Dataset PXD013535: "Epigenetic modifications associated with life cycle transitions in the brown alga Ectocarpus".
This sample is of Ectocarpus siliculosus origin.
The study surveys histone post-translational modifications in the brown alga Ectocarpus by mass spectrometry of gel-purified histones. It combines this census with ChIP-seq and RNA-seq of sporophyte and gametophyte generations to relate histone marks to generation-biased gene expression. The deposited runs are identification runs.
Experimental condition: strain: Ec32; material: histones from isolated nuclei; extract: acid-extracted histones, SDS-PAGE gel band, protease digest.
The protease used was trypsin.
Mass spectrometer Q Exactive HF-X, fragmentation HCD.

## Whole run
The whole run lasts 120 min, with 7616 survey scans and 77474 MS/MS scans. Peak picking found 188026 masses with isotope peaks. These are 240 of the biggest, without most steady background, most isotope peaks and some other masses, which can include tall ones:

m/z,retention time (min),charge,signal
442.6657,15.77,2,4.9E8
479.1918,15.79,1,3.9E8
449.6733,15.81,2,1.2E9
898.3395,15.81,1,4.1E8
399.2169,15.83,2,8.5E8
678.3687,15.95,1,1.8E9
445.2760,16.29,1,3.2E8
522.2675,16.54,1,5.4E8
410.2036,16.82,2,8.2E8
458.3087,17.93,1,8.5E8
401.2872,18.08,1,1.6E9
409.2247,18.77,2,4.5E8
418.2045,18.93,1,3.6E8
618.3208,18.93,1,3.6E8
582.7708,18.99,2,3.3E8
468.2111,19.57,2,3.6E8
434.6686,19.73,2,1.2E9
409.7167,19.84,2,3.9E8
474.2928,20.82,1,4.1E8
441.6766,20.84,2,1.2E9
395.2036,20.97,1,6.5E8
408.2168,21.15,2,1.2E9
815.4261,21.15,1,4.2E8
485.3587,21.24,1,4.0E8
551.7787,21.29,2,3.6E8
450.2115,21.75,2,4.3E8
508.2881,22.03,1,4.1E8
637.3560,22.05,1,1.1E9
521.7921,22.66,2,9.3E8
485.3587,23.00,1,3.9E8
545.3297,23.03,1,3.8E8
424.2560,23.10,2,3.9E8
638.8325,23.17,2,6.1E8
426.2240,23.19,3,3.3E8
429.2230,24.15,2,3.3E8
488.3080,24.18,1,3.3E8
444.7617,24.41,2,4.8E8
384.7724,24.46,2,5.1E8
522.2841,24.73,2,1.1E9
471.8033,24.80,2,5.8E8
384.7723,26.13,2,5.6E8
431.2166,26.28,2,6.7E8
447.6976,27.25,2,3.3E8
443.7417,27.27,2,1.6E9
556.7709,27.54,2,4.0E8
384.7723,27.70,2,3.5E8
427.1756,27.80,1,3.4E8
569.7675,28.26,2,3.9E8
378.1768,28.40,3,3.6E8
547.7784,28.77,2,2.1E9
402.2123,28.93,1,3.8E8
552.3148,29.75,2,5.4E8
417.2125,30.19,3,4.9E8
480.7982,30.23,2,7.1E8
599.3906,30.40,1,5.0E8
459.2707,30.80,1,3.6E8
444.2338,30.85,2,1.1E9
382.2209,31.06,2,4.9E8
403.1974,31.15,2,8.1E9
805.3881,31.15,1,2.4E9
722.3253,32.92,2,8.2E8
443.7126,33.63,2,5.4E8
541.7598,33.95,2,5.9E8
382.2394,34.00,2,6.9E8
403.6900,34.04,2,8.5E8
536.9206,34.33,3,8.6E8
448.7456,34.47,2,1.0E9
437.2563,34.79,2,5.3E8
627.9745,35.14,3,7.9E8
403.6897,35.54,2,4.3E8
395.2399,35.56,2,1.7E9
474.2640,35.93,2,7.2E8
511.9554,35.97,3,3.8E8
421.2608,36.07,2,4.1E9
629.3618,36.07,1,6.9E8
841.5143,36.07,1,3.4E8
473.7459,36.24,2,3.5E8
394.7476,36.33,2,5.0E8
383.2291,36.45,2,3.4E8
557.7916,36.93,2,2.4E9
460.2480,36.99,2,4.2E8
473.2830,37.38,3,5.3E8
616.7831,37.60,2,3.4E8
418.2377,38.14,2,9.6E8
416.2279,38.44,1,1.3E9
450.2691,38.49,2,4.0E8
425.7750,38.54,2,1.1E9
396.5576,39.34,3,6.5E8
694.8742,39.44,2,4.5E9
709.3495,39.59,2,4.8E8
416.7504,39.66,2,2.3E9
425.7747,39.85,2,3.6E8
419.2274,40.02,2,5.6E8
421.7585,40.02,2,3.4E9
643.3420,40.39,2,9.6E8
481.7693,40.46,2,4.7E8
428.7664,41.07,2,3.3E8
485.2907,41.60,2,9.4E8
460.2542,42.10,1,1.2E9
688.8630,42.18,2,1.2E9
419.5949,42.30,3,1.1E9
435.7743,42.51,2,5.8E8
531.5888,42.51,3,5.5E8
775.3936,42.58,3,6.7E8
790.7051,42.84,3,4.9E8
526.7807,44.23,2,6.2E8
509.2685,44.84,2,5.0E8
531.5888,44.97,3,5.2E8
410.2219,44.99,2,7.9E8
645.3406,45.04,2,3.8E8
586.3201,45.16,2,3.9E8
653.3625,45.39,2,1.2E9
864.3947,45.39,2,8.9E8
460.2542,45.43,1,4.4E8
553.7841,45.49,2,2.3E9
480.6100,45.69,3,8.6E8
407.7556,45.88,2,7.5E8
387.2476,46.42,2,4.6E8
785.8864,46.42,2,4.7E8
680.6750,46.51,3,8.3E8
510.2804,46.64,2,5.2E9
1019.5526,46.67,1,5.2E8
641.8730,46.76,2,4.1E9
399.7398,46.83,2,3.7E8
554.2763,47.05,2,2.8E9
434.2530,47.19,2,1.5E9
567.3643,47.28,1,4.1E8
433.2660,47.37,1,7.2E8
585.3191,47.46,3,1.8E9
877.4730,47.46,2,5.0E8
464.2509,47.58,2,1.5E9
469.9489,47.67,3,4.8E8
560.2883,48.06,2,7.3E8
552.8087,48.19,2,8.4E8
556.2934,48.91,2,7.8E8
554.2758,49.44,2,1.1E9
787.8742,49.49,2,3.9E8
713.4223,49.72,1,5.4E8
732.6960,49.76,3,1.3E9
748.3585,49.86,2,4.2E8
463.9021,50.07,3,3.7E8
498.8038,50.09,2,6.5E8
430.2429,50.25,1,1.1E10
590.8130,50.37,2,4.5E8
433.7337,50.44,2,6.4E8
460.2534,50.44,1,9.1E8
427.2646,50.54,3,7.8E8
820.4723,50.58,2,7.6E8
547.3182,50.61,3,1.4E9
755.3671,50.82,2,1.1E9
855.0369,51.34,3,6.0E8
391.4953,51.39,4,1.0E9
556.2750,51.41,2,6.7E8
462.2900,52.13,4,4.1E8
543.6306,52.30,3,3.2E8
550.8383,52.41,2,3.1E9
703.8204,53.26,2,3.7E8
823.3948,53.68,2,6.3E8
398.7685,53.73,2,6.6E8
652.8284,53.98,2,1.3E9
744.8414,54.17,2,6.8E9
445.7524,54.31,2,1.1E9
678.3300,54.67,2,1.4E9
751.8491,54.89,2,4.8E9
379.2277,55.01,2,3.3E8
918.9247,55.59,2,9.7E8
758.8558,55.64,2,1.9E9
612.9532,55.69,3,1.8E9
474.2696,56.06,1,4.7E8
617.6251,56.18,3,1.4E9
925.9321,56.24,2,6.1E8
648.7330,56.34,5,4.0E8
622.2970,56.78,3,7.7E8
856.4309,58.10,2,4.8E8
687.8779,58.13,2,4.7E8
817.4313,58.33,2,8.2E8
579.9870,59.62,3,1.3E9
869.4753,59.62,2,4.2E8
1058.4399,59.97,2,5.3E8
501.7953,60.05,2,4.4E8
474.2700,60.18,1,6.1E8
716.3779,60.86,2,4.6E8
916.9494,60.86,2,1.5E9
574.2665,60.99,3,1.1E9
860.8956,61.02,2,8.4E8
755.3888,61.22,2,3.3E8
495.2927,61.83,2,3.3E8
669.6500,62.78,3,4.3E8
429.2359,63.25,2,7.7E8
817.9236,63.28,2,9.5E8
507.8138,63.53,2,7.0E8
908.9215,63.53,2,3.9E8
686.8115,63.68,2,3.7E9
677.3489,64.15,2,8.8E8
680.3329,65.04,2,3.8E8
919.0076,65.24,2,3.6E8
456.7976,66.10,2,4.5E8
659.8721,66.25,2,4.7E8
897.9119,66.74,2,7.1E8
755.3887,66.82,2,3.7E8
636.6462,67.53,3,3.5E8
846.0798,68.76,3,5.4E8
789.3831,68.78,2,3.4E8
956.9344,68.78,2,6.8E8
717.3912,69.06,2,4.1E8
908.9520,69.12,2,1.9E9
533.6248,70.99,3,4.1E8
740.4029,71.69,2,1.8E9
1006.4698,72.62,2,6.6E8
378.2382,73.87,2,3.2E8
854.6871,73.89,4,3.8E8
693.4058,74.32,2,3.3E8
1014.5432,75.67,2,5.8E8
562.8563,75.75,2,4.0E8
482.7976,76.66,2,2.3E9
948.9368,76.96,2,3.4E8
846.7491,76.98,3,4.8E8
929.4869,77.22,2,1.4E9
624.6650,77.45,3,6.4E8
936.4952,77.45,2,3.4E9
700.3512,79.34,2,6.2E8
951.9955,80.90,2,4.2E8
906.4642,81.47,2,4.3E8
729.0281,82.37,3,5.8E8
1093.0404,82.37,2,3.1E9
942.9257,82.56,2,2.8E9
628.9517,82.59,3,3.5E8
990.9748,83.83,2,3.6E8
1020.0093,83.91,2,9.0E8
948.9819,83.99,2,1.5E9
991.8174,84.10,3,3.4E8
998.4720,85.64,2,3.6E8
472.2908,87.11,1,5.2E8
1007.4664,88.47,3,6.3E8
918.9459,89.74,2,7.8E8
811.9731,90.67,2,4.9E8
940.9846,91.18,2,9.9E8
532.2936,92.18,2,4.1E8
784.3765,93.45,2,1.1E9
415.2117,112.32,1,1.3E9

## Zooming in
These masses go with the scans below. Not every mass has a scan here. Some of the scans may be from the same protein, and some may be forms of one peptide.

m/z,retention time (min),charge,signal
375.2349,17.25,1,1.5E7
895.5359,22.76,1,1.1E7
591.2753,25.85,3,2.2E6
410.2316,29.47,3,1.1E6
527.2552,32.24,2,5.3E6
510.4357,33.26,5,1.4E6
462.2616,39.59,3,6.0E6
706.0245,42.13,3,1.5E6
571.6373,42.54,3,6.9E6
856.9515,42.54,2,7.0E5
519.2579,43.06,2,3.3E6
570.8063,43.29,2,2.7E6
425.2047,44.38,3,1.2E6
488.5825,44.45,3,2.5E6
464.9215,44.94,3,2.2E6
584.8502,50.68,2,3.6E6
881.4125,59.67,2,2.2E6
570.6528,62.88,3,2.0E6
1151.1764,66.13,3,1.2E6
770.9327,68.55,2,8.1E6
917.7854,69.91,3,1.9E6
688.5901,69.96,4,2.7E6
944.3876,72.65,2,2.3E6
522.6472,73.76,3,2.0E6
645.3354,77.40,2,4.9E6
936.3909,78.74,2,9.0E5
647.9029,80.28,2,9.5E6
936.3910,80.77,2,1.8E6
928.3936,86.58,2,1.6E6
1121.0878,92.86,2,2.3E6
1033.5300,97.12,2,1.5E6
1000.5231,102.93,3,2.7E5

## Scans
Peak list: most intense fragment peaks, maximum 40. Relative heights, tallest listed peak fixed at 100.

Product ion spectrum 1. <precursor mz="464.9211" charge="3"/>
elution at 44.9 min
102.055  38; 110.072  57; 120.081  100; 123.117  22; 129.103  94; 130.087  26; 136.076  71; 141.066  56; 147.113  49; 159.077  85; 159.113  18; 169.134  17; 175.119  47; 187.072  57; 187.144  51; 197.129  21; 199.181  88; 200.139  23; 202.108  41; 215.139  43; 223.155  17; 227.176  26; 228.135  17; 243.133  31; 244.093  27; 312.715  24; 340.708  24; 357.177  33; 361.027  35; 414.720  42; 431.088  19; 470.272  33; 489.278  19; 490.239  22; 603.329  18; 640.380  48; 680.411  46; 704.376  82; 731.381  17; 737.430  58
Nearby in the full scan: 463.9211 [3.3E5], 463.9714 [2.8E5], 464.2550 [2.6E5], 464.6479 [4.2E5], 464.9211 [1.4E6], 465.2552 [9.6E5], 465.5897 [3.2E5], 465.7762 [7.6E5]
What each peak is:
mz,ion
147.113,y1 +K
470.272,y4 +SHV
680.411,y6 +PI
340.708,y6²⁺
737.430,y7 +G
187.072,b2 +GE
129.103,y1-H2O
130.087,y1-NH3
159.077,a2
357.177,IEN internal
102.055,Imm-E
110.072,Imm-H
Suggested sequence: GEIENLGPISHVK
Confidence: highly likely
From: Allantoicase domain-containing protein (Esi_0136_0082, D7FJU1)

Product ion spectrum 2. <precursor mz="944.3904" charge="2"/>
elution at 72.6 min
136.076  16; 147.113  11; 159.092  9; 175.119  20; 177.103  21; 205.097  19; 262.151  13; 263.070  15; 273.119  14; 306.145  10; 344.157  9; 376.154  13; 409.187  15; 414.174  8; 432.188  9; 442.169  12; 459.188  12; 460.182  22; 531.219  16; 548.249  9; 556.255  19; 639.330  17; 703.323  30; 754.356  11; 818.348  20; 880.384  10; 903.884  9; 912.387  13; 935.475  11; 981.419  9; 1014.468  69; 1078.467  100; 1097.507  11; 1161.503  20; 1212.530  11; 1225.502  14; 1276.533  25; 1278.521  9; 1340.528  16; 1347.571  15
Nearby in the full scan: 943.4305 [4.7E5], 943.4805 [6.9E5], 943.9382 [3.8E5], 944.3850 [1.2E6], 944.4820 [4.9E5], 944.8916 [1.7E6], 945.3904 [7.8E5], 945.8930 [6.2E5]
What each peak is:
mz,ion
175.119,y1 +R
262.151,y2 +S
409.187,y3 +M[+15.9949]
556.255,y4 +F
703.323,y5 +F
818.348,y6 +D
981.419,y7 +Y
1078.467,y8 +P
1225.502,y9 +M[+15.9949]
1340.528,y10 +D
205.097,b2 +GF
306.145,b3 +T
548.249,b6 +GNA
639.330,y5-CH4SO
754.356,y6-CH4SO
1014.468,y8-CH4SO
1161.503,y9-CH4SO
1276.533,y10-CH4SO
1347.571,y11-CH4SO
460.182,b5-NH3
531.219,b6-NH3
177.103,a2
912.387,precursor-CH4SO²⁺
263.070,DM[+15.9949] internal
273.119,TGN internal
344.157,TGNA internal
376.154,PYD internal
136.076,Imm-Y
Suggested sequence: GFTGNADM[+15.9949]PYDFFM[+15.9949]SR
Confidence: almost certain
From: Myo-inositol dehydrogenase myo-inositol dehydrogenase (Esi_0297_0006, D7FVN4)

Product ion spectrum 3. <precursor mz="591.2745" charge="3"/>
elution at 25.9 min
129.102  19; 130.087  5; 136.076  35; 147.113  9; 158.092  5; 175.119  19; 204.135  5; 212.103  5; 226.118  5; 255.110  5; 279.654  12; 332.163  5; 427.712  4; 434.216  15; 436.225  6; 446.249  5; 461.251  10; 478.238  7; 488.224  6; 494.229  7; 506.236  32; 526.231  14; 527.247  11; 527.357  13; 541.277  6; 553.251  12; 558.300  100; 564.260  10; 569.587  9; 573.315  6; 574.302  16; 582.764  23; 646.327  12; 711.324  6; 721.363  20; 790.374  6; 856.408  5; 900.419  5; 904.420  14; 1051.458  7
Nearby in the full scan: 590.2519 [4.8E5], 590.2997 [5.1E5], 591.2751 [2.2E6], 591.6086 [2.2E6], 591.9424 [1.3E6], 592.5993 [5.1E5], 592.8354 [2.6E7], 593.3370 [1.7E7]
What each peak is:
mz,ion
175.119,y1 +R
461.251,y4 +NTA
558.300,y5 +P
279.654,y5²⁺
721.363,y6 +Y
446.249,b4
574.302,b5 +Q
790.374,b7 +TD
904.420,b8 +N
1051.458,b9 +M[+15.9949]
526.231,b9²⁺
158.092,y1-NH3
541.277,y5-NH3
711.324,y12-H2O²⁺
212.103,PN internal
136.076,Imm-Y
Suggested sequence: KGM[+15.9949]IQTDNM[+15.9949]YPNTAR
Confidence: almost certain
From: Myo-inositol dehydrogenase myo-inositol dehydrogenase (Esi_0297_0006, D7FVN4)

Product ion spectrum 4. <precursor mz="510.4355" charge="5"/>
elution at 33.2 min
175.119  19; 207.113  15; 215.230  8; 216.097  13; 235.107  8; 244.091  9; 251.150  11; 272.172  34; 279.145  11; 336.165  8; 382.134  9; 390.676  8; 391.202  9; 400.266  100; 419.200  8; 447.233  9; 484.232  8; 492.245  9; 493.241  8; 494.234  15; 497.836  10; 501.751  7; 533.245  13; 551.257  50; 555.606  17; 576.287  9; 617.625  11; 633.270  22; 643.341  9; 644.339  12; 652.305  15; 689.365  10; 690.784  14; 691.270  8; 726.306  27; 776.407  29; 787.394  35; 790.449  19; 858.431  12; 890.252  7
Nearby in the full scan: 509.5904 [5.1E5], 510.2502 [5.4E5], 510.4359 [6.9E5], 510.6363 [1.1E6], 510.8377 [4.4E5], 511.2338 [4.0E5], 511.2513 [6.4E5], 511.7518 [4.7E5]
What each peak is: no assignments
Suggested sequence: no confident match

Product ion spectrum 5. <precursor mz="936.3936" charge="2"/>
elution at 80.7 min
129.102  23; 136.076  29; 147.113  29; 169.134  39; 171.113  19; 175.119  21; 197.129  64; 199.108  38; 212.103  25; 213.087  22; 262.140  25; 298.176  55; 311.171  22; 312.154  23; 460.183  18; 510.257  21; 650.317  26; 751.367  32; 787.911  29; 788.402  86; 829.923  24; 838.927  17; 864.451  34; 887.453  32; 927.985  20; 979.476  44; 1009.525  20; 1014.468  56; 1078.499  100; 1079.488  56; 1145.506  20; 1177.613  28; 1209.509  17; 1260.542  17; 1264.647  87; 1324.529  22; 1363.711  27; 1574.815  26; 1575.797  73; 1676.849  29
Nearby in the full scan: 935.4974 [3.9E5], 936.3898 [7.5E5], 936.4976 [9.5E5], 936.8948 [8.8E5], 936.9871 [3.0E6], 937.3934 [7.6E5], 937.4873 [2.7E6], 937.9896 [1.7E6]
What each peak is:
mz,ion
175.119,y1 +R
1209.509,y9
1324.529,y10 +D
1145.506,y9-CH4SO
1260.542,y10-CH4SO
460.183,b5-NH3
136.076,Imm-Y
Suggested sequence: GFTGNADM[+15.9949]PYDFFMSR
Confidence: about even
Close rivals: GFTGNADMPYDFFM[+15.9949]SR (less likely)
From: Myo-inositol dehydrogenase myo-inositol dehydrogenase (Esi_0297_0006, D7FVN4), if the peptide is right

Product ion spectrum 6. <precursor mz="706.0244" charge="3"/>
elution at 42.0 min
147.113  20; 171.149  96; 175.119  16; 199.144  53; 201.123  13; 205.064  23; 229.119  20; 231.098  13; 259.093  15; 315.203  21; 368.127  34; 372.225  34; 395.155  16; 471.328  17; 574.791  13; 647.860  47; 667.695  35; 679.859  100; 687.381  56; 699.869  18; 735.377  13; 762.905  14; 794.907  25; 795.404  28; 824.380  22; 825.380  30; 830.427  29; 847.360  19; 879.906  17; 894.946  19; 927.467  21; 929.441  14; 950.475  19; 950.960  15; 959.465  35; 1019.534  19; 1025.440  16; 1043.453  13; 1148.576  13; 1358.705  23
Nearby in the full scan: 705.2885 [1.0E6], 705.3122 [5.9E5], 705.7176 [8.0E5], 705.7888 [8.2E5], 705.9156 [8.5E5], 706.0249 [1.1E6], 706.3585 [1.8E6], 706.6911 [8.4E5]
What each peak is:
mz,ion
175.119,y1 +R
687.381,y7
1019.534,y10 +GM[+15.9949]K
1148.576,y11 +E
574.791,y11²⁺
1358.705,y13 +PI
679.859,y13²⁺
794.907,y15²⁺ +TE
830.427,y16²⁺ +A
894.946,y17²⁺ +E
959.465,y18²⁺ +E
199.144,b2 +VV
647.860,y13-CH4SO²⁺
735.377,y14-H2O²⁺
762.905,y15-CH4SO²⁺
927.467,y18-CH4SO²⁺
950.960,y18-NH3²⁺
171.149,a2
201.123,VE-CO internal
205.064,GM[+15.9949] internal
229.119,VE internal
231.098,TE internal
259.093,EE internal
795.404,y15²⁺ M+1
Suggested sequence: VVEEATEPIEGM[+15.9949]KPGTSGLR
Confidence: highly likely
From: Adenylate kinase (ADK, D7FQE8)

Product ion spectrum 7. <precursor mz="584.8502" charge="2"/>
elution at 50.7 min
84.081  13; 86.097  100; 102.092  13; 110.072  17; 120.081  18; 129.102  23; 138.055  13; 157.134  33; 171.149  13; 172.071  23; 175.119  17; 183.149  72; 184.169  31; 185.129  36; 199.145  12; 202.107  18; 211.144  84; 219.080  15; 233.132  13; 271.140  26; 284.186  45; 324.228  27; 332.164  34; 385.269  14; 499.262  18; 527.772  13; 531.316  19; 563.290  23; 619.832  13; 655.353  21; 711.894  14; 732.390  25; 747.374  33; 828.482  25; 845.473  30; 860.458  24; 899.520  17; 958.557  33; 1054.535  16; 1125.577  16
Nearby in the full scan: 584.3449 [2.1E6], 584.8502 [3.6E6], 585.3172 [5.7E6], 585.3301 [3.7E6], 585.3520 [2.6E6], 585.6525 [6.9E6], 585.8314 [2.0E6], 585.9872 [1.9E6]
What each peak is:
mz,ion
531.316,y5
732.390,y7 +SN
845.473,y8 +I
958.557,y9 +I
211.144,b2 +PL
324.228,b3 +I
129.102,y1-H2O
183.149,a2
84.081,Imm-K-NH3
86.097,Imm-L/I
Suggested sequence: PLIISNPTVSK
Confidence: more likely than not
From: Myo-inositol dehydrogenase myo-inositol dehydrogenase (Esi_0297_0006, D7FVN4), if the peptide is right

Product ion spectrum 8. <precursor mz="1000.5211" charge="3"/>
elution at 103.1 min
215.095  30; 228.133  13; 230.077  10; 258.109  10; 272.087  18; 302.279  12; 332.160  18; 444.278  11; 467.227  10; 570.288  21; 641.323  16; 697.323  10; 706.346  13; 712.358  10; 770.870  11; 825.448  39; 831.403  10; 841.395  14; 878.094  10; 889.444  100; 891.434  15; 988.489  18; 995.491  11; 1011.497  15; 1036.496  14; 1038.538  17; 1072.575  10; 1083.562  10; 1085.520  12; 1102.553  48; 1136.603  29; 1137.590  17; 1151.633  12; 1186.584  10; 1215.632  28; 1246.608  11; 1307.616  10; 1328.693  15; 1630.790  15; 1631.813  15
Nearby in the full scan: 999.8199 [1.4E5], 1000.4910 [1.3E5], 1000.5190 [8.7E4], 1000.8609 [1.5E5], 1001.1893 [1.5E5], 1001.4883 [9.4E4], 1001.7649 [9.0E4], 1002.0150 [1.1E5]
What each peak is:
mz,ion
889.444,y7
1102.553,y9 +NV
1215.632,y10 +L
570.288,b6
641.323,b7 +A
712.358,b8 +A
841.395,b9 +E
1011.497,b11 +GI
825.448,y7-CH4SO
1085.520,y9-NH3
1151.633,y10-CH4SO
1307.616,b14-NH3
258.109,ADA internal
Suggested sequence: AQADALAAEGIQANSFLLLNVPDEM[+15.9949]LIR
Confidence: highly likely
From: Adenylate kinase (ADK, D7FQE8)

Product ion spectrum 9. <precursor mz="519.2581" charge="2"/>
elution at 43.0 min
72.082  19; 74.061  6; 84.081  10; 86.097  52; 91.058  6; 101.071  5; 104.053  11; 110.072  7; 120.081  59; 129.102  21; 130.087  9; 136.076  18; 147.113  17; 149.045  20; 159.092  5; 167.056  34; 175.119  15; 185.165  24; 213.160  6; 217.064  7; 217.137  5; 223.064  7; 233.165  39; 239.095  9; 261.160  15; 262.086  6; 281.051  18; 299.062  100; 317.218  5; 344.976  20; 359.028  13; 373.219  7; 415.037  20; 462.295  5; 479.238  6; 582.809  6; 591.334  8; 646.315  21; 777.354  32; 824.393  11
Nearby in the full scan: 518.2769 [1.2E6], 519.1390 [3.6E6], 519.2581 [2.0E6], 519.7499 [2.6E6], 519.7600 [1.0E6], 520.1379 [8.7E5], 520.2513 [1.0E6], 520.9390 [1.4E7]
What each peak is:
mz,ion
175.119,y1 +R
373.219,y3 +PT
646.315,y6 +GSE
777.354,y7 +M
261.160,b2 +FL
233.165,a2
74.061,Imm-T
86.097,Imm-L/I
104.053,Imm-M
120.081,Imm-F
Suggested sequence: FLMGSEPTR
Confidence: highly likely
From: Myo-inositol dehydrogenase myo-inositol dehydrogenase (Esi_0297_0006, D7FVN4)

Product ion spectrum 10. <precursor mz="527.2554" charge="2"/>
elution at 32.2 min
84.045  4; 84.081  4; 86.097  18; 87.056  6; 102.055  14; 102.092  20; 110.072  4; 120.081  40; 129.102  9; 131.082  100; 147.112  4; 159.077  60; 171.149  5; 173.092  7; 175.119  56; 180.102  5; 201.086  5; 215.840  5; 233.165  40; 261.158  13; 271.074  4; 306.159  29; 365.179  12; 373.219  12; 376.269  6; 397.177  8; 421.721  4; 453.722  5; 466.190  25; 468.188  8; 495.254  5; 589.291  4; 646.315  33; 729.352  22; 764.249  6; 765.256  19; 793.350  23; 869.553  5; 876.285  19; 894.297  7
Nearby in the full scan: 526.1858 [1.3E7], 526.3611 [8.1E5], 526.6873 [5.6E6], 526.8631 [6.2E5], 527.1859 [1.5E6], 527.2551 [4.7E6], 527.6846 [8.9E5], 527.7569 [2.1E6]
Against scan 9, this peptide measures about 15.99 Da heavier. The peaks in common include scan 9's b2, y1, y3 and y6. Moved by the same mass: scan 9's y7 to 793.350.
What each peak is:
mz,ion
175.119,y1 +R
373.219,y3 +PT
589.291,y5 +SE
646.315,y6 +G
793.350,y7 +M[+15.9949]
397.177,y7²⁺
453.722,y8²⁺ +L
261.158,b2 +FL
729.352,y7-CH4SO
365.179,y7-CH4SO²⁺
421.721,y8-CH4SO²⁺
233.165,a2
495.254,precursor-CH4SO²⁺
84.045,Imm-E-H2O
86.097,Imm-L/I
102.055,Imm-E
120.081,Imm-F
Suggested sequence: FLM[+15.9949]GSEPTR
Confidence: almost certain
From: Myo-inositol dehydrogenase myo-inositol dehydrogenase (Esi_0297_0006, D7FVN4)

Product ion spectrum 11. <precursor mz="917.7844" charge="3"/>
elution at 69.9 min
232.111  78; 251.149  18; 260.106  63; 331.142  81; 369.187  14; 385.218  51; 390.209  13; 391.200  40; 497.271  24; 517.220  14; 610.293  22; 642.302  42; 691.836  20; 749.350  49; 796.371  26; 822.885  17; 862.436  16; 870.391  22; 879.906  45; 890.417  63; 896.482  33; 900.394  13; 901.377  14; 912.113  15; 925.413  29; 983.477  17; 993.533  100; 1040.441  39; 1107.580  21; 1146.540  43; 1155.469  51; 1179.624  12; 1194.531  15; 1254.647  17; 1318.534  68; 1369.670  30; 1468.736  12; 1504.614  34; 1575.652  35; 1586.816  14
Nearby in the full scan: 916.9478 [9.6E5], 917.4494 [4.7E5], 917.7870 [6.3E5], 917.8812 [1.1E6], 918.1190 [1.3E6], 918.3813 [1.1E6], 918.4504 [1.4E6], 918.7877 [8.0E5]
What each peak is:
mz,ion
896.482,y8
993.533,y9 +P
497.271,y9²⁺
1107.580,y10 +N
1254.647,y11 +F
1369.670,y12 +D
1468.736,y13 +V
385.218,b3 +RLD
870.391,b8
983.477,b9 +I
1146.540,b10 +Y
642.302,b11²⁺ +H
691.836,b12²⁺ +V
749.350,b13²⁺ +D
822.885,b14²⁺ +F
879.906,b15²⁺ +N
912.113,precursor-NH3³⁺
Suggested sequence: RLDPDTGDIYHVDFNPPPAEIVDR
Confidence: highly likely
From: Adenylate kinase (ADK, D7FQE8)

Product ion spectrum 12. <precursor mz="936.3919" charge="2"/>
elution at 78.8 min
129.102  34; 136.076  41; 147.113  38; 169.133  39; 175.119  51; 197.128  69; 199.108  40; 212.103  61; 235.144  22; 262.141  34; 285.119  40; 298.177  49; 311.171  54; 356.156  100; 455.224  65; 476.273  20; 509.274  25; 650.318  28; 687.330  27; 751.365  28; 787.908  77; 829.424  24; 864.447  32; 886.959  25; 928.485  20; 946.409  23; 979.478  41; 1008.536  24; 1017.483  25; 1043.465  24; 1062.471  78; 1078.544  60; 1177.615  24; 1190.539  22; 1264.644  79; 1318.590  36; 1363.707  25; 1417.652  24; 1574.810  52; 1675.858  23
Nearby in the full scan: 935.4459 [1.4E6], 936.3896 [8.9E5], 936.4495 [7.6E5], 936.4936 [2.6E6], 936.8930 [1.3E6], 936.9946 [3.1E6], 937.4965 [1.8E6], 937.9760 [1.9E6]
Against scan 2, this peptide measures about 16.00 Da lighter. Recurring here: that scan's y1. Moved by the same mass: that scan's y5 to 687.330, y8 to 1062.471.
What each peak is:
mz,ion
175.119,y1 +R
687.330,y5
1062.471,y8 +PYD
136.076,Imm-Y
Suggested sequence: GFTGNADM[+15.9949]PYDFFMSR
Confidence: about even
From: Myo-inositol dehydrogenase myo-inositol dehydrogenase (Esi_0297_0006, D7FVN4), if the peptide is right

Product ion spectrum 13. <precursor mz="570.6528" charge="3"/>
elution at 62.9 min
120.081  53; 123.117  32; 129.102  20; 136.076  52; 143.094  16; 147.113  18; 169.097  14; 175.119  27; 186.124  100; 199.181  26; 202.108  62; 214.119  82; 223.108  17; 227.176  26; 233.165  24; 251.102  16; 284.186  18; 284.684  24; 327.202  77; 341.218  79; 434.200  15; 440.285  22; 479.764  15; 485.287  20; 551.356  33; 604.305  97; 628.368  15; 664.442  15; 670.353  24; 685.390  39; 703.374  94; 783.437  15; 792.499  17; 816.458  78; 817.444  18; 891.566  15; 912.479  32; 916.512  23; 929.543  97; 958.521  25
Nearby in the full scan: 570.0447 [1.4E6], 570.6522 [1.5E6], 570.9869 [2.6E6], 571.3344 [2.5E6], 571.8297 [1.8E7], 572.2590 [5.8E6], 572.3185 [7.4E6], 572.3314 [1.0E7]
What each peak is:
mz,ion
147.113,y1 +K
628.368,y6
685.390,y7 +G
670.353,b6
783.437,b7 +L
912.479,b8 +E
129.102,y1-H2O
Suggested sequence: TDRPTVLEIGPDGLVK
Confidence: highly likely
From: Allantoicase domain-containing protein (Esi_0136_0082, D7FJU1)

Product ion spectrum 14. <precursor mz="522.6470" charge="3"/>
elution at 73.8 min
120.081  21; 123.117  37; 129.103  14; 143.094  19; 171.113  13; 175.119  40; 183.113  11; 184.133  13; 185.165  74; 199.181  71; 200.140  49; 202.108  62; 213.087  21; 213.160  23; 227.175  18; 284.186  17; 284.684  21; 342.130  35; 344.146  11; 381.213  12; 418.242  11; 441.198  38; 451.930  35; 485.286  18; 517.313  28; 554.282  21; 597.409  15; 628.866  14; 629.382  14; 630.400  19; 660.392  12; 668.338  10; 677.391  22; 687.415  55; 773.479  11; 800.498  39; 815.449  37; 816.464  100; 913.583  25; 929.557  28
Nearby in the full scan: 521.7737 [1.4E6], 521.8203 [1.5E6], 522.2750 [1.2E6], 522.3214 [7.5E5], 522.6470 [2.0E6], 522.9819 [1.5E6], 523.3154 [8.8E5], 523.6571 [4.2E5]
What each peak is:
mz,ion
175.119,y1 +R
418.242,y3 +KD
517.313,y4 +V
630.400,y5 +I
687.415,y6 +G
800.498,y7 +I
913.583,y8 +I
628.866,y11²⁺ +DEV
677.391,y12²⁺ +P
451.930,y12³⁺
213.160,b2 +LV
554.282,b5 +PDE
185.165,a2
342.130,PDE internal
344.146,DEV internal
441.198,VPDE internal
Suggested sequence: LVPDEVIIGIVKDR
Confidence: almost certain
From: Adenylate kinase (ADK, D7FQE8)

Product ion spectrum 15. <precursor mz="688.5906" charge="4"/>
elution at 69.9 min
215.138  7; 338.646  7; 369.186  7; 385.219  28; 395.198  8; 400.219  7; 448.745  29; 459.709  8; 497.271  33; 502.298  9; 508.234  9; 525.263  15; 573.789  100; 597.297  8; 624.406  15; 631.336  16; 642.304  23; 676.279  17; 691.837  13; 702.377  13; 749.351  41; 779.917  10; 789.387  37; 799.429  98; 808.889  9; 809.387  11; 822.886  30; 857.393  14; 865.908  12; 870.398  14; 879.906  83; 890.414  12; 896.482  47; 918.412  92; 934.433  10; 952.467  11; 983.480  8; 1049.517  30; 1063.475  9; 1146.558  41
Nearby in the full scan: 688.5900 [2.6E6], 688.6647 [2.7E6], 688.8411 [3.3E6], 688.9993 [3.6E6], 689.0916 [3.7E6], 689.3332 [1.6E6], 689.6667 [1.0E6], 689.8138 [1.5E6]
Same neutral mass as scan 11, in a different charge state and at about the same time. Shared peaks include scan 11's b9, b11²⁺, b12²⁺, b13²⁺, b14²⁺, b15²⁺, y8 and y9²⁺.
What each peak is:
mz,ion
502.298,y4
631.336,y5 +E
702.377,y6 +A
799.429,y7 +P
400.219,y7²⁺
896.482,y8 +P
448.745,y8²⁺
497.271,y9²⁺ +P
385.219,b3 +RLD
597.297,b5 +PD
870.398,b8 +TGD
983.480,b9 +I
642.304,b11²⁺ +YH
691.837,b12²⁺ +V
749.351,b13²⁺ +D
822.886,b14²⁺ +F
879.906,b15²⁺ +N
369.186,b7-H2O²⁺
Suggested sequence: RLDPDTGDIYHVDFNPPPAEIVDR
Confidence: almost certain
From: Adenylate kinase (ADK, D7FQE8)

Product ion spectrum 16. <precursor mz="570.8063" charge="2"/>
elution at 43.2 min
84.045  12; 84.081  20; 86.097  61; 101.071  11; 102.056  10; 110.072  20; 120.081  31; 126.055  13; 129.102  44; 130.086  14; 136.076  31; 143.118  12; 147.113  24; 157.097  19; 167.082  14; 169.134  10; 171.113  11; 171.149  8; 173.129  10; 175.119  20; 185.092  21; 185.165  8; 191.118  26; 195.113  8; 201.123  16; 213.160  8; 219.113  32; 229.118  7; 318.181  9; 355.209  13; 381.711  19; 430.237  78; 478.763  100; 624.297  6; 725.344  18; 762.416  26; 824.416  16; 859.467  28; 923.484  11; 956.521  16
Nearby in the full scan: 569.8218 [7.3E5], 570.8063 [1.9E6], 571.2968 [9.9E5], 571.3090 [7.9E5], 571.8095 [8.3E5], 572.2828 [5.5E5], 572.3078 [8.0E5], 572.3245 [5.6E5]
What each peak is:
mz,ion
175.119,y1 +R
762.416,y6
381.711,y6²⁺
859.467,y7 +P
430.237,y7²⁺
956.521,y8 +P
478.763,y8²⁺
185.092,b2 +PS
167.082,b2-H2O
157.097,a2
195.113,PP internal
201.123,VE-CO internal
229.118,VE internal
84.045,Imm-E-H2O
102.056,Imm-E
136.076,Imm-Y
Suggested sequence: PSPPPVEYVR
Confidence: more likely than not
From: Myo-inositol dehydrogenase myo-inositol dehydrogenase (Esi_0297_0006, D7FVN4), if the peptide is right

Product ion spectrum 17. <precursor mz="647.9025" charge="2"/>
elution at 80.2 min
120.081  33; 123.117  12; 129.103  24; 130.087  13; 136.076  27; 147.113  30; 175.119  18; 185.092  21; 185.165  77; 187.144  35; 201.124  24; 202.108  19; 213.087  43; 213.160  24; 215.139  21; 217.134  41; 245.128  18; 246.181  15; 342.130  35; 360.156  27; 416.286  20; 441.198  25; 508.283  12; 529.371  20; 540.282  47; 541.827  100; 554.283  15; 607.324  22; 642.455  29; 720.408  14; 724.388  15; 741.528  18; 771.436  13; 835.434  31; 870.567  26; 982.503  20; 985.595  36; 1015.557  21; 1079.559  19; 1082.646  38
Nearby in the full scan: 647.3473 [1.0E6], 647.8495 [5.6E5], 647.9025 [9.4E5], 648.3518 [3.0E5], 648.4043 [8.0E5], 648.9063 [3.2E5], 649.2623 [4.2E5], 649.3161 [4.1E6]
Relative to scan 14, this peptide measures about 271.13 Da lighter. The peaks in common include that scan's b2 and b5. Shifted by that mass: that scan's y3 to 147.113 (y1 here), y4 to 246.181 (y2 here), y6 to 416.286 (y4 here), y7 to 529.371 (y5 here), y8 to 642.455 (y6 here).
What each peak is:
mz,ion
147.113,y1 +K
246.181,y2 +V
416.286,y4 +GI
529.371,y5 +I
642.455,y6 +I
741.528,y7 +V
870.567,y8 +E
985.595,y9 +D
1082.646,y10 +P
541.827,y10²⁺
213.160,b2 +LV
554.283,b5 +PDE
129.103,y1-H2O
130.087,y1-NH3
185.165,a2
185.092,PD-CO internal
213.087,PD internal
342.130,PDE internal
441.198,VPDE internal
Suggested sequence: LVPDEVIIGIVK
Confidence: almost certain
From: Adenylate kinase (ADK, D7FQE8)
Probably co-isolated: ITPFDIAM[+15.9949]LTR, 2+, precursor 647.35. Ions: y1 175.119, b2 215.139, y5 607.324, y6 720.408, y7 835.434, y8 982.503, y9 1079.559

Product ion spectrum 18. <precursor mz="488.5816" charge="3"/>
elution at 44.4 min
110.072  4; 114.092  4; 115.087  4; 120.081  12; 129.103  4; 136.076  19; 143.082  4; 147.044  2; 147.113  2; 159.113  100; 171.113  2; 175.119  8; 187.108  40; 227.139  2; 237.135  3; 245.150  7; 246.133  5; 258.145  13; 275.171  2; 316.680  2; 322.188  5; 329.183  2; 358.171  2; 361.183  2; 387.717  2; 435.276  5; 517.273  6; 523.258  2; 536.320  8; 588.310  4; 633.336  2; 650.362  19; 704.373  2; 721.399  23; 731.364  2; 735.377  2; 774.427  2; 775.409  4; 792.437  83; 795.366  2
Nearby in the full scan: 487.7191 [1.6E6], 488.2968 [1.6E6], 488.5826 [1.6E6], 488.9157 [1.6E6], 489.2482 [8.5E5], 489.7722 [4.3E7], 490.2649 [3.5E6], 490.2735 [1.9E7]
What each peak is:
mz,ion
175.119,y1 +R
795.366,y7
523.258,y9²⁺ +HL
731.364,y7-CH4SO
110.072,Imm-H
136.076,Imm-Y
Suggested sequence: YGVVHLSTGDM[+15.9949]LR
Confidence: highly likely
From: Adenylate kinase (ADK, D7FQE8)

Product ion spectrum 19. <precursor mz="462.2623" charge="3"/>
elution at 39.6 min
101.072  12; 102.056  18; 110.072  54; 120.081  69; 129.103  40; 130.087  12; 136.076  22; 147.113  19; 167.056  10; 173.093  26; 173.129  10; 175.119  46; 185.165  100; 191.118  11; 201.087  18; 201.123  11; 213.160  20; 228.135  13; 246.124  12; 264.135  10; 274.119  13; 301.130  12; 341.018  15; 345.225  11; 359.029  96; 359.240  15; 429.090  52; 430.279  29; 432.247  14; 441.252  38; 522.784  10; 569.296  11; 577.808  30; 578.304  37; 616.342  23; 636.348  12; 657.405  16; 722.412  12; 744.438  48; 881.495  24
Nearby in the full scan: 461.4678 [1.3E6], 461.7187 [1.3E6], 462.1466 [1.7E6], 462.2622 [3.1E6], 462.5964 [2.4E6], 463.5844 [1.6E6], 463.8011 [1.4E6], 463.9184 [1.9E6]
What each peak is:
mz,ion
175.119,y1 +R
359.240,y3 +AI
430.279,y4 +A
657.405,y6 +NI
744.438,y7 +S
881.495,y8 +H
441.252,y8²⁺
522.784,y9²⁺ +Y
636.348,y11²⁺ +VQ
213.160,b2 +LV
432.247,y8-H2O²⁺
577.808,y10-H2O²⁺
578.304,y10-NH3²⁺
185.165,a2
228.135,VQ internal
301.130,YH internal
101.072,Imm-Q
110.072,Imm-H
136.076,Imm-Y
Suggested sequence: LVQYHSNIAAIR
Confidence: almost certain
From: Adenylate kinase (ADK, D7FQE8)

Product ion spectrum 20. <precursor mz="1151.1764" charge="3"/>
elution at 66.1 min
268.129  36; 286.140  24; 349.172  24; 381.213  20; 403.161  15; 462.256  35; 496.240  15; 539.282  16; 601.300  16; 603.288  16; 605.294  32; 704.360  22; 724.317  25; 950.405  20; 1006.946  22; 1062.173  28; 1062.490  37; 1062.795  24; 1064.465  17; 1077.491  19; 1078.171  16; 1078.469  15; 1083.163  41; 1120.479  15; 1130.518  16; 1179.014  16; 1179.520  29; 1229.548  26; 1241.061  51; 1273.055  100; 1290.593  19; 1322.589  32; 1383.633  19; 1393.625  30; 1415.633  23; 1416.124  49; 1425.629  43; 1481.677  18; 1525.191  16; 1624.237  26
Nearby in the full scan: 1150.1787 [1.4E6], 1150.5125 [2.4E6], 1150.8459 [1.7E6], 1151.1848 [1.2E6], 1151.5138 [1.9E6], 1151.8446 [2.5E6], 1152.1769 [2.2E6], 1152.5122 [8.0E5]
What each peak is: no assignments
Suggested sequence: none found

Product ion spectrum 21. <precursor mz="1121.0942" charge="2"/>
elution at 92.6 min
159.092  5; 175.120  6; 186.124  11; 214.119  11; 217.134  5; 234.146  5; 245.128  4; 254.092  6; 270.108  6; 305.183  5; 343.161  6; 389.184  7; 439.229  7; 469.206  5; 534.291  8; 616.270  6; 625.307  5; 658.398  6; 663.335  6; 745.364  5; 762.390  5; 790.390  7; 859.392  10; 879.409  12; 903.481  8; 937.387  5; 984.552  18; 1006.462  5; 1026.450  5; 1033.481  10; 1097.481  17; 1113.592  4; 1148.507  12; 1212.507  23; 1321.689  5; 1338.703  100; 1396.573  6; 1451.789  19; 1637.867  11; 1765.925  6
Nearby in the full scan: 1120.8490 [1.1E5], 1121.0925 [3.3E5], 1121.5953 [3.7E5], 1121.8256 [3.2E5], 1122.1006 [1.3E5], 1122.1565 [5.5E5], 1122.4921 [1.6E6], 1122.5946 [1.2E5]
What each peak is:
mz,ion
175.120,y1 +R
984.552,y9
1113.592,y10 +E
1338.703,y12 +PQ
1451.789,y13 +L
1637.867,y14 +W
1765.925,y16 +GA
790.390,b7
903.481,b8 +L
1321.689,y12-NH3
762.390,a7
159.092,Imm-W
Suggested sequence: FSLQGAWLPQEPEALTQLGR
Confidence: highly likely
From: Allantoicase domain-containing protein (Esi_0136_0082, D7FJU1)

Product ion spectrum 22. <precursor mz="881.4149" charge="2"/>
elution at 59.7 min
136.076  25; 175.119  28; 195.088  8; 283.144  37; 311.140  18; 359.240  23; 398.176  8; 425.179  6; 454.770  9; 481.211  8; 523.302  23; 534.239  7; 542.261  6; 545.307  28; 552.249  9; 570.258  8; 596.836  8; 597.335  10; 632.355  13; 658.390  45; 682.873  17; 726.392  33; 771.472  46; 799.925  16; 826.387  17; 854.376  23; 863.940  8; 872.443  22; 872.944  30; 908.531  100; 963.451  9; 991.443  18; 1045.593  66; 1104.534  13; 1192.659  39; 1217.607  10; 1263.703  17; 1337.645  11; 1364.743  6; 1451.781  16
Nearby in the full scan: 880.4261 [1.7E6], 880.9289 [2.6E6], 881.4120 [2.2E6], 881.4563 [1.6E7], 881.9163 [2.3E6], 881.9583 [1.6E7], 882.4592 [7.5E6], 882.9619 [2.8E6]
What each peak is:
mz,ion
175.119,y1 +R
1337.645,y11
195.088,b2 +HG
425.179,b4 +ET
Suggested sequence: HGETPAELENSFFQR
Confidence: about even
From: Myo-inositol dehydrogenase myo-inositol dehydrogenase (Esi_0297_0006, D7FVN4), if the peptide is right
Probably co-isolated: YFSTAFHHILGEAIR, 2+, precursor 881.46. Ions: b2 311.140, y3 359.240, y5 545.307, b5 570.258, y6 658.390, y7 771.472, y8 908.531, b8 991.443, y9 1045.593, y10 1192.659, b10 1217.607, y11 1263.703, y12 1364.743, y13 1451.781

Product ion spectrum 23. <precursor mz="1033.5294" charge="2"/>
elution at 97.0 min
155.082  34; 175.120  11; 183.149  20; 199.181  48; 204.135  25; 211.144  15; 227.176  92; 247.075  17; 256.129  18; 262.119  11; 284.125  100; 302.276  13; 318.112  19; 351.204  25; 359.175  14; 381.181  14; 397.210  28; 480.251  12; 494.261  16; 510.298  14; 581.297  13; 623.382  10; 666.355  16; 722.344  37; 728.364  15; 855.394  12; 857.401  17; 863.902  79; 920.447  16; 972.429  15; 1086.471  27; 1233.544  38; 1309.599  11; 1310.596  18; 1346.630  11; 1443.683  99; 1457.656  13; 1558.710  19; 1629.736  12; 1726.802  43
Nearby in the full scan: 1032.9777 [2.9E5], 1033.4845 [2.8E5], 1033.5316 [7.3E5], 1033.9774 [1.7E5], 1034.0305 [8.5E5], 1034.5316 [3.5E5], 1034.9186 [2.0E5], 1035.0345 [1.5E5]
What each peak is:
mz,ion
204.135,y2 +GK
351.204,y3 +F
480.251,y4 +E
581.297,y5 +T
728.364,y6 +F
857.401,y7 +E
972.429,y8 +D
1086.471,y9 +N
1233.544,y10 +F
1346.630,y11 +I
1443.683,y12 +P
722.344,y12²⁺
1629.736,y14 +GE
1726.802,y15 +P
863.902,y15²⁺
920.447,y16²⁺ +L
227.176,b2 +LL
623.382,b6
855.394,y15-NH3²⁺
199.181,a2
155.082,PG internal
183.149,LP-CO internal
211.144,LP internal
262.119,FN internal
284.125,PGE internal
397.210,LPGE internal
494.261,PGEPI internal
Suggested sequence: LLLPGEPIFNDEFTEFGK
Confidence: almost certain
From: Allantoicase domain-containing protein (Esi_0136_0082, D7FJU1)

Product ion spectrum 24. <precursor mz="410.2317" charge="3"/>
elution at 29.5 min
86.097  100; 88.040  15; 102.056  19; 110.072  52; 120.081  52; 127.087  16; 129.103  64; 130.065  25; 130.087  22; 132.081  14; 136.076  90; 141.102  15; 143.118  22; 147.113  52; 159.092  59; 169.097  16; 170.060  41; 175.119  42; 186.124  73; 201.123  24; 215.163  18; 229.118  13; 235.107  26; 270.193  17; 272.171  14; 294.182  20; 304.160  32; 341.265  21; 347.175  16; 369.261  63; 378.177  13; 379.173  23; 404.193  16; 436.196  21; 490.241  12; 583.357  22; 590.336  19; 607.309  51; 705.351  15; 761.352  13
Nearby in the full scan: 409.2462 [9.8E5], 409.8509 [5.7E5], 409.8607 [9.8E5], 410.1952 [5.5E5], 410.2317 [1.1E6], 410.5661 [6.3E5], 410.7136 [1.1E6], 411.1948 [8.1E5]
What each peak is:
mz,ion
147.113,y1 +K
294.182,y2 +F
761.352,y6
270.193,b2 +RL
369.261,b3 +V
583.357,b5 +VD
129.103,y1-H2O
130.087,y1-NH3
127.087,b2-NH3²⁺
341.265,a3
86.097,Imm-L/I
88.040,Imm-D
110.072,Imm-H
120.081,Imm-F
Suggested sequence: RLVVDTNHFK
Confidence: almost certain
From: Allantoicase domain-containing protein (Esi_0136_0082, D7FJU1)

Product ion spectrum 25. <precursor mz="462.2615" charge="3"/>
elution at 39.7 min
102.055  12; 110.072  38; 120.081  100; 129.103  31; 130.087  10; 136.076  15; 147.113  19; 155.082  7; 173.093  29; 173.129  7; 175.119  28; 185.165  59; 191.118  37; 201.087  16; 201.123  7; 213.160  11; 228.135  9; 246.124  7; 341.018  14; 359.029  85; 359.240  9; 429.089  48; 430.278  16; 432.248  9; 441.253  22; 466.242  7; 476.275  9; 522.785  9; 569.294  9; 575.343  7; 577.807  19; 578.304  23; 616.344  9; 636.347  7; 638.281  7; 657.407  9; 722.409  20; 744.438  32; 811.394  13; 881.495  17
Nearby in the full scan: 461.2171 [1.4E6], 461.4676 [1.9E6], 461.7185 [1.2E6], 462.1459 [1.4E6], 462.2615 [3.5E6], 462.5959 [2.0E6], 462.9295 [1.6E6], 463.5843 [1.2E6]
The same precursor as scan 19 and at about the same time. Shared peaks include that scan's y3, y4, y6, y7, y8, y8²⁺, y9²⁺ and y11²⁺.
What each peak is:
mz,ion
175.119,y1 +R
359.240,y3 +AI
430.278,y4 +A
657.407,y6 +NI
744.438,y7 +S
881.495,y8 +H
441.253,y8²⁺
522.785,y9²⁺ +Y
636.347,y11²⁺ +VQ
213.160,b2 +LV
432.248,y8-H2O²⁺
577.807,y10-H2O²⁺
578.304,y10-NH3²⁺
185.165,a2
110.072,Imm-H
136.076,Imm-Y
Suggested sequence: LVQYHSNIAAIR
Confidence: almost certain
From: Adenylate kinase (ADK, D7FQE8)

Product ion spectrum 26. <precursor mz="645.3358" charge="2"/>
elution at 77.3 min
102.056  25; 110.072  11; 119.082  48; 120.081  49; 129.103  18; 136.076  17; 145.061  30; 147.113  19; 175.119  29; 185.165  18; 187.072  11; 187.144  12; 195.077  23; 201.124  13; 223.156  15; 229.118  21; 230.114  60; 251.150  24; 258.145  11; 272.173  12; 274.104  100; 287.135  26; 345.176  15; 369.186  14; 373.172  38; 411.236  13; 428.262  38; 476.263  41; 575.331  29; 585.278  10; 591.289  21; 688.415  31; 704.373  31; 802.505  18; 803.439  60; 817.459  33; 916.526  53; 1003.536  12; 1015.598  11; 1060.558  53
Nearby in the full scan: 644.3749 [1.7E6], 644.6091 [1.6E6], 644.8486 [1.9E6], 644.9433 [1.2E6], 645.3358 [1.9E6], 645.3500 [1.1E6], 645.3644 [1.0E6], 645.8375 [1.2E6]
What each peak is:
mz,ion
175.119,y1 +R
272.173,y2 +P
476.263,y4 +GF
591.289,y5 +D
704.373,y6 +L
817.459,y7 +L
1003.536,y8 +W
1060.558,y9 +G
230.114,b2 +TQ
287.135,b3 +G
120.081,Imm-F
Suggested sequence: TQGWLLDGFPR
Confidence: almost certain
From: Adenylate kinase (ADK, D7FQE8)
Probably co-isolated: SGEVIDLFPGVR, 2+, precursor 644.85. Ions: b2 145.061, b3 274.104, b4 373.172, y4 428.262, y5 575.331, y6 688.415, y7 803.439, y8 916.526, y9 1015.598

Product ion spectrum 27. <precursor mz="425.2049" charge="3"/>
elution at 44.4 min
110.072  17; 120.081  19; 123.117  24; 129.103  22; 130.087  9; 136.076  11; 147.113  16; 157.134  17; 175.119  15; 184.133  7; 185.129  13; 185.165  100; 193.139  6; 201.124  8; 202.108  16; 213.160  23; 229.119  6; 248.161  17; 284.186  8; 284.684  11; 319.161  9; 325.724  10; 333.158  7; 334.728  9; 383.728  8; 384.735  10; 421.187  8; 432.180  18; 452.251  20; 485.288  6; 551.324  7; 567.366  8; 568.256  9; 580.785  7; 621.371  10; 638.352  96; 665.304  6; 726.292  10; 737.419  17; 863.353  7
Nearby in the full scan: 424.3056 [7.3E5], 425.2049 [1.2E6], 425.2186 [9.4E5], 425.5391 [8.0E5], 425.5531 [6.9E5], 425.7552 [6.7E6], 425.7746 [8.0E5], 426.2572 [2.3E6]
What each peak is:
mz,ion
175.119,y1 +R
421.187,y3 +MD
568.256,y4 +F
665.304,y5 +P
333.158,y5²⁺
110.072,Imm-H
120.081,Imm-F
Suggested sequence: AHEISAPFMDR
Confidence: highly likely
From: Uncharacterized protein (Esi_0331_0010, D7FXS3)

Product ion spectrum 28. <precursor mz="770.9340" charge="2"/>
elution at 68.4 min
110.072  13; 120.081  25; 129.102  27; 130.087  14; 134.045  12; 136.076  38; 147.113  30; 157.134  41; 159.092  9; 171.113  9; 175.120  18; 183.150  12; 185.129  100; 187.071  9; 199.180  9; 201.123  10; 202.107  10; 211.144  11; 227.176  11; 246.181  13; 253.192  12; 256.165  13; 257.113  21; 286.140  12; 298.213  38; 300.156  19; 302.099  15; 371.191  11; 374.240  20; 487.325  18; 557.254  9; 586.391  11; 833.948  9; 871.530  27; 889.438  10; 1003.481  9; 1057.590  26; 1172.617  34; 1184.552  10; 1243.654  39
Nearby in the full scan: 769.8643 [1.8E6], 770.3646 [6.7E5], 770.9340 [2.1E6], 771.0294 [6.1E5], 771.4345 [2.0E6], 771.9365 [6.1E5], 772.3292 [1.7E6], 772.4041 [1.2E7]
What each peak is:
mz,ion
147.113,y1 +K
246.181,y2 +V
374.240,y3 +Q
487.325,y4 +I
586.391,y5 +V
871.530,y8 +VGE
1057.590,y10 +GE
1172.617,y11 +D
1243.654,y12 +A
185.129,b2 +IA
298.213,b3 +I
129.102,y1-H2O
130.087,y1-NH3
157.134,a2
187.071,AD internal
256.165,AIA internal
286.140,GEV internal
300.156,IAD internal
302.099,DGE internal
371.191,AIAD internal
Suggested sequence: IAIADGEVGEVIQVK
Confidence: almost certain
From: Myo-inositol dehydrogenase myo-inositol dehydrogenase (Esi_0297_0006, D7FVN4)

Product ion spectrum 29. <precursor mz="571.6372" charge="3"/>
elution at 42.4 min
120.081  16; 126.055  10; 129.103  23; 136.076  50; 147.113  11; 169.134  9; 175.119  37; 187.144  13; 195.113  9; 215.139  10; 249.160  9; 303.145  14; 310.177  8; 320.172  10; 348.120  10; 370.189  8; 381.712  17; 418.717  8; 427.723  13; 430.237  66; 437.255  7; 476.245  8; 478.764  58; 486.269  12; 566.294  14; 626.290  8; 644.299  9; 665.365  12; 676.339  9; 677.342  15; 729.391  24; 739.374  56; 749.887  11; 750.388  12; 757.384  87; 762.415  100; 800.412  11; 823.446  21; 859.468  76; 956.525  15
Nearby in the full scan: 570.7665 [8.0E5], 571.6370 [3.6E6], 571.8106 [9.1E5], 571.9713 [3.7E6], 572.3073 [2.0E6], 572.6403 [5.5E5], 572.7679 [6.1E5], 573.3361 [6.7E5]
What each peak is:
mz,ion
175.119,y1 +R
437.255,y3 +YV
566.294,y4 +E
665.365,y5 +V
762.415,y6 +P
381.712,y6²⁺
859.468,y7 +P
430.237,y7²⁺
956.525,y8 +P
478.764,y8²⁺
749.887,y13²⁺
800.412,y14²⁺ +T
215.139,b2 +LT
757.384,b7
427.723,b8²⁺ +P
476.245,b9²⁺ +P
739.374,b7-H2O
370.189,b7-H2O²⁺
418.717,b8-H2O²⁺
187.144,a2
729.391,a7
195.113,PP internal
136.076,Imm-Y
750.388,y13²⁺ M+1
Suggested sequence: LTSRDPSPPPVEYVR
Confidence: almost certain
From: Myo-inositol dehydrogenase myo-inositol dehydrogenase (Esi_0297_0006, D7FVN4)

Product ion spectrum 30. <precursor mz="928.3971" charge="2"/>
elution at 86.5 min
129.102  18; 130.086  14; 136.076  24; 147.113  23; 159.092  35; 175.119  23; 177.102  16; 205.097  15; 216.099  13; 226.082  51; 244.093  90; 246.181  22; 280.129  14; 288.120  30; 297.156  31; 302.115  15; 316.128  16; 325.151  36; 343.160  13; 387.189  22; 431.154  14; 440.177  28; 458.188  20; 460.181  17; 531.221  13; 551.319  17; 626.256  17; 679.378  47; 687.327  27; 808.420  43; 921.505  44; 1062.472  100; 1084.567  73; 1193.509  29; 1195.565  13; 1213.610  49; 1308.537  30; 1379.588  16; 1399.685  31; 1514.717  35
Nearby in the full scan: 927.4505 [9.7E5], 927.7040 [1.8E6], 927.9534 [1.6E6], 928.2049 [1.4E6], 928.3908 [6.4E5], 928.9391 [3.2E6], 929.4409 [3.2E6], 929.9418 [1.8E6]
Relative to scan 2, this peptide measures about 31.99 Da lighter. Shared peaks include scan 2's b2 and y1. Shifted by that mass: that scan's y9 to 1193.509, y10 to 1308.537.
What each peak is:
mz,ion
175.119,y1 +R
687.327,y5
1062.472,y8 +PYD
1193.509,y9 +M
1308.537,y10 +D
1379.588,y11 +A
205.097,b2 +GF
460.181,b5-NH3
531.221,b6-NH3
177.102,a2
136.076,Imm-Y
Suggested sequence: GFTGNADMPYDFFMSR
Confidence: highly likely
From: Myo-inositol dehydrogenase myo-inositol dehydrogenase (Esi_0297_0006, D7FVN4)

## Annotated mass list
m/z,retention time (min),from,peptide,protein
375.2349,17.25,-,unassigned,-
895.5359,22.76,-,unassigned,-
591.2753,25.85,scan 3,KGM[+15.9949]IQTDNM[+15.9949]YPNTAR,Myo-inositol dehydrogenase myo-inositol dehydrogenase (D7FVN4)
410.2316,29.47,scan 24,RLVVDTNHFK,Allantoicase domain-containing protein (D7FJU1)
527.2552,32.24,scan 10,FLM[+15.9949]GSEPTR,Myo-inositol dehydrogenase myo-inositol dehydrogenase (D7FVN4)
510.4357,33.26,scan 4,unassigned,-
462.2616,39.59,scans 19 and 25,LVQYHSNIAAIR,ADK
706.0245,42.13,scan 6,VVEEATEPIEGM[+15.9949]KPGTSGLR,ADK
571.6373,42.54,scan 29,LTSRDPSPPPVEYVR,Myo-inositol dehydrogenase myo-inositol dehydrogenase (D7FVN4)
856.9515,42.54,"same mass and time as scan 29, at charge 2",LTSRDPSPPPVEYVR,Myo-inositol dehydrogenase myo-inositol dehydrogenase (D7FVN4)
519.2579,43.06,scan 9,FLMGSEPTR,Myo-inositol dehydrogenase myo-inositol dehydrogenase (D7FVN4)
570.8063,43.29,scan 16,PSPPPVEYVR (uncertain),"Myo-inositol dehydrogenase myo-inositol dehydrogenase (D7FVN4), if the peptide is right"
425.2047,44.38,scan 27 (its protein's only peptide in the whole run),AHEISAPFMDR,Uncharacterized protein (D7FXS3) (rests on one peptide)
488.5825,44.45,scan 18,YGVVHLSTGDM[+15.9949]LR,ADK
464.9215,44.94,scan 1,GEIENLGPISHVK,Allantoicase domain-containing protein (D7FJU1)
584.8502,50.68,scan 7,PLIISNPTVSK (uncertain),"Myo-inositol dehydrogenase myo-inositol dehydrogenase (D7FVN4), if the peptide is right"
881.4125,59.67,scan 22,HGETPAELENSFFQR (uncertain),"Myo-inositol dehydrogenase myo-inositol dehydrogenase (D7FVN4), if the peptide is right"
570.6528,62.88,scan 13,TDRPTVLEIGPDGLVK,Allantoicase domain-containing protein (D7FJU1)
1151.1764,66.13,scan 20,unassigned,-
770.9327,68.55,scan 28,IAIADGEVGEVIQVK,Myo-inositol dehydrogenase myo-inositol dehydrogenase (D7FVN4)
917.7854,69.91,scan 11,RLDPDTGDIYHVDFNPPPAEIVDR,ADK
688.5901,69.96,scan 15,RLDPDTGDIYHVDFNPPPAEIVDR,ADK
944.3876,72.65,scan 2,GFTGNADM[+15.9949]PYDFFM[+15.9949]SR,Myo-inositol dehydrogenase myo-inositol dehydrogenase (D7FVN4)
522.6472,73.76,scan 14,LVPDEVIIGIVKDR,ADK
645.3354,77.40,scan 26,TQGWLLDGFPR,ADK
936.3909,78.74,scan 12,GFTGNADM[+15.9949]PYDFFMSR (uncertain),"Myo-inositol dehydrogenase myo-inositol dehydrogenase (D7FVN4), if the peptide is right"
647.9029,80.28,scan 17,LVPDEVIIGIVK,ADK
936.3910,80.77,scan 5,GFTGNADM[+15.9949]PYDFFMSR (only a guess),"Myo-inositol dehydrogenase myo-inositol dehydrogenase (D7FVN4), if the peptide is right"
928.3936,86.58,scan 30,GFTGNADMPYDFFMSR,Myo-inositol dehydrogenase myo-inositol dehydrogenase (D7FVN4)
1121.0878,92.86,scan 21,FSLQGAWLPQEPEALTQLGR,Allantoicase domain-containing protein (D7FJU1)
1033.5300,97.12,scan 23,LLLPGEPIFNDEFTEFGK,Allantoicase domain-containing protein (D7FJU1)
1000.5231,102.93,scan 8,AQADALAAEGIQANSFLLLNVPDEM[+15.9949]LIR,ADK

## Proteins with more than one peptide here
- Scans 1, 13, 21, 23 and 24: 5 peptides of Allantoicase domain-containing protein (Esi_0136_0082, D7FJU1). These scans cover residues 37-54, 100-119, 254-269, 288-297 and 350-362 of its 386 residues.
- Scans 2, 3, 9, 10, 28, 29 and 30: 5 peptides of Myo-inositol dehydrogenase myo-inositol dehydrogenase (Esi_0297_0006, D7FVN4). These scans cover residues 217-246, 265-273, 332-346 and 351-366 of its 468 residues. Scans 5, 7, 12, 16 and 22 may belong here too.
- Scans 6, 8, 11, 14, 15, 17, 18, 19, 25 and 26: 8 peptides of Adenylate kinase (ADK, D7FQE8). These scans cover residues 142-154, 176-189, 197-207, 210-237, 243-266, 282-293 and 339-358 of its 381 residues.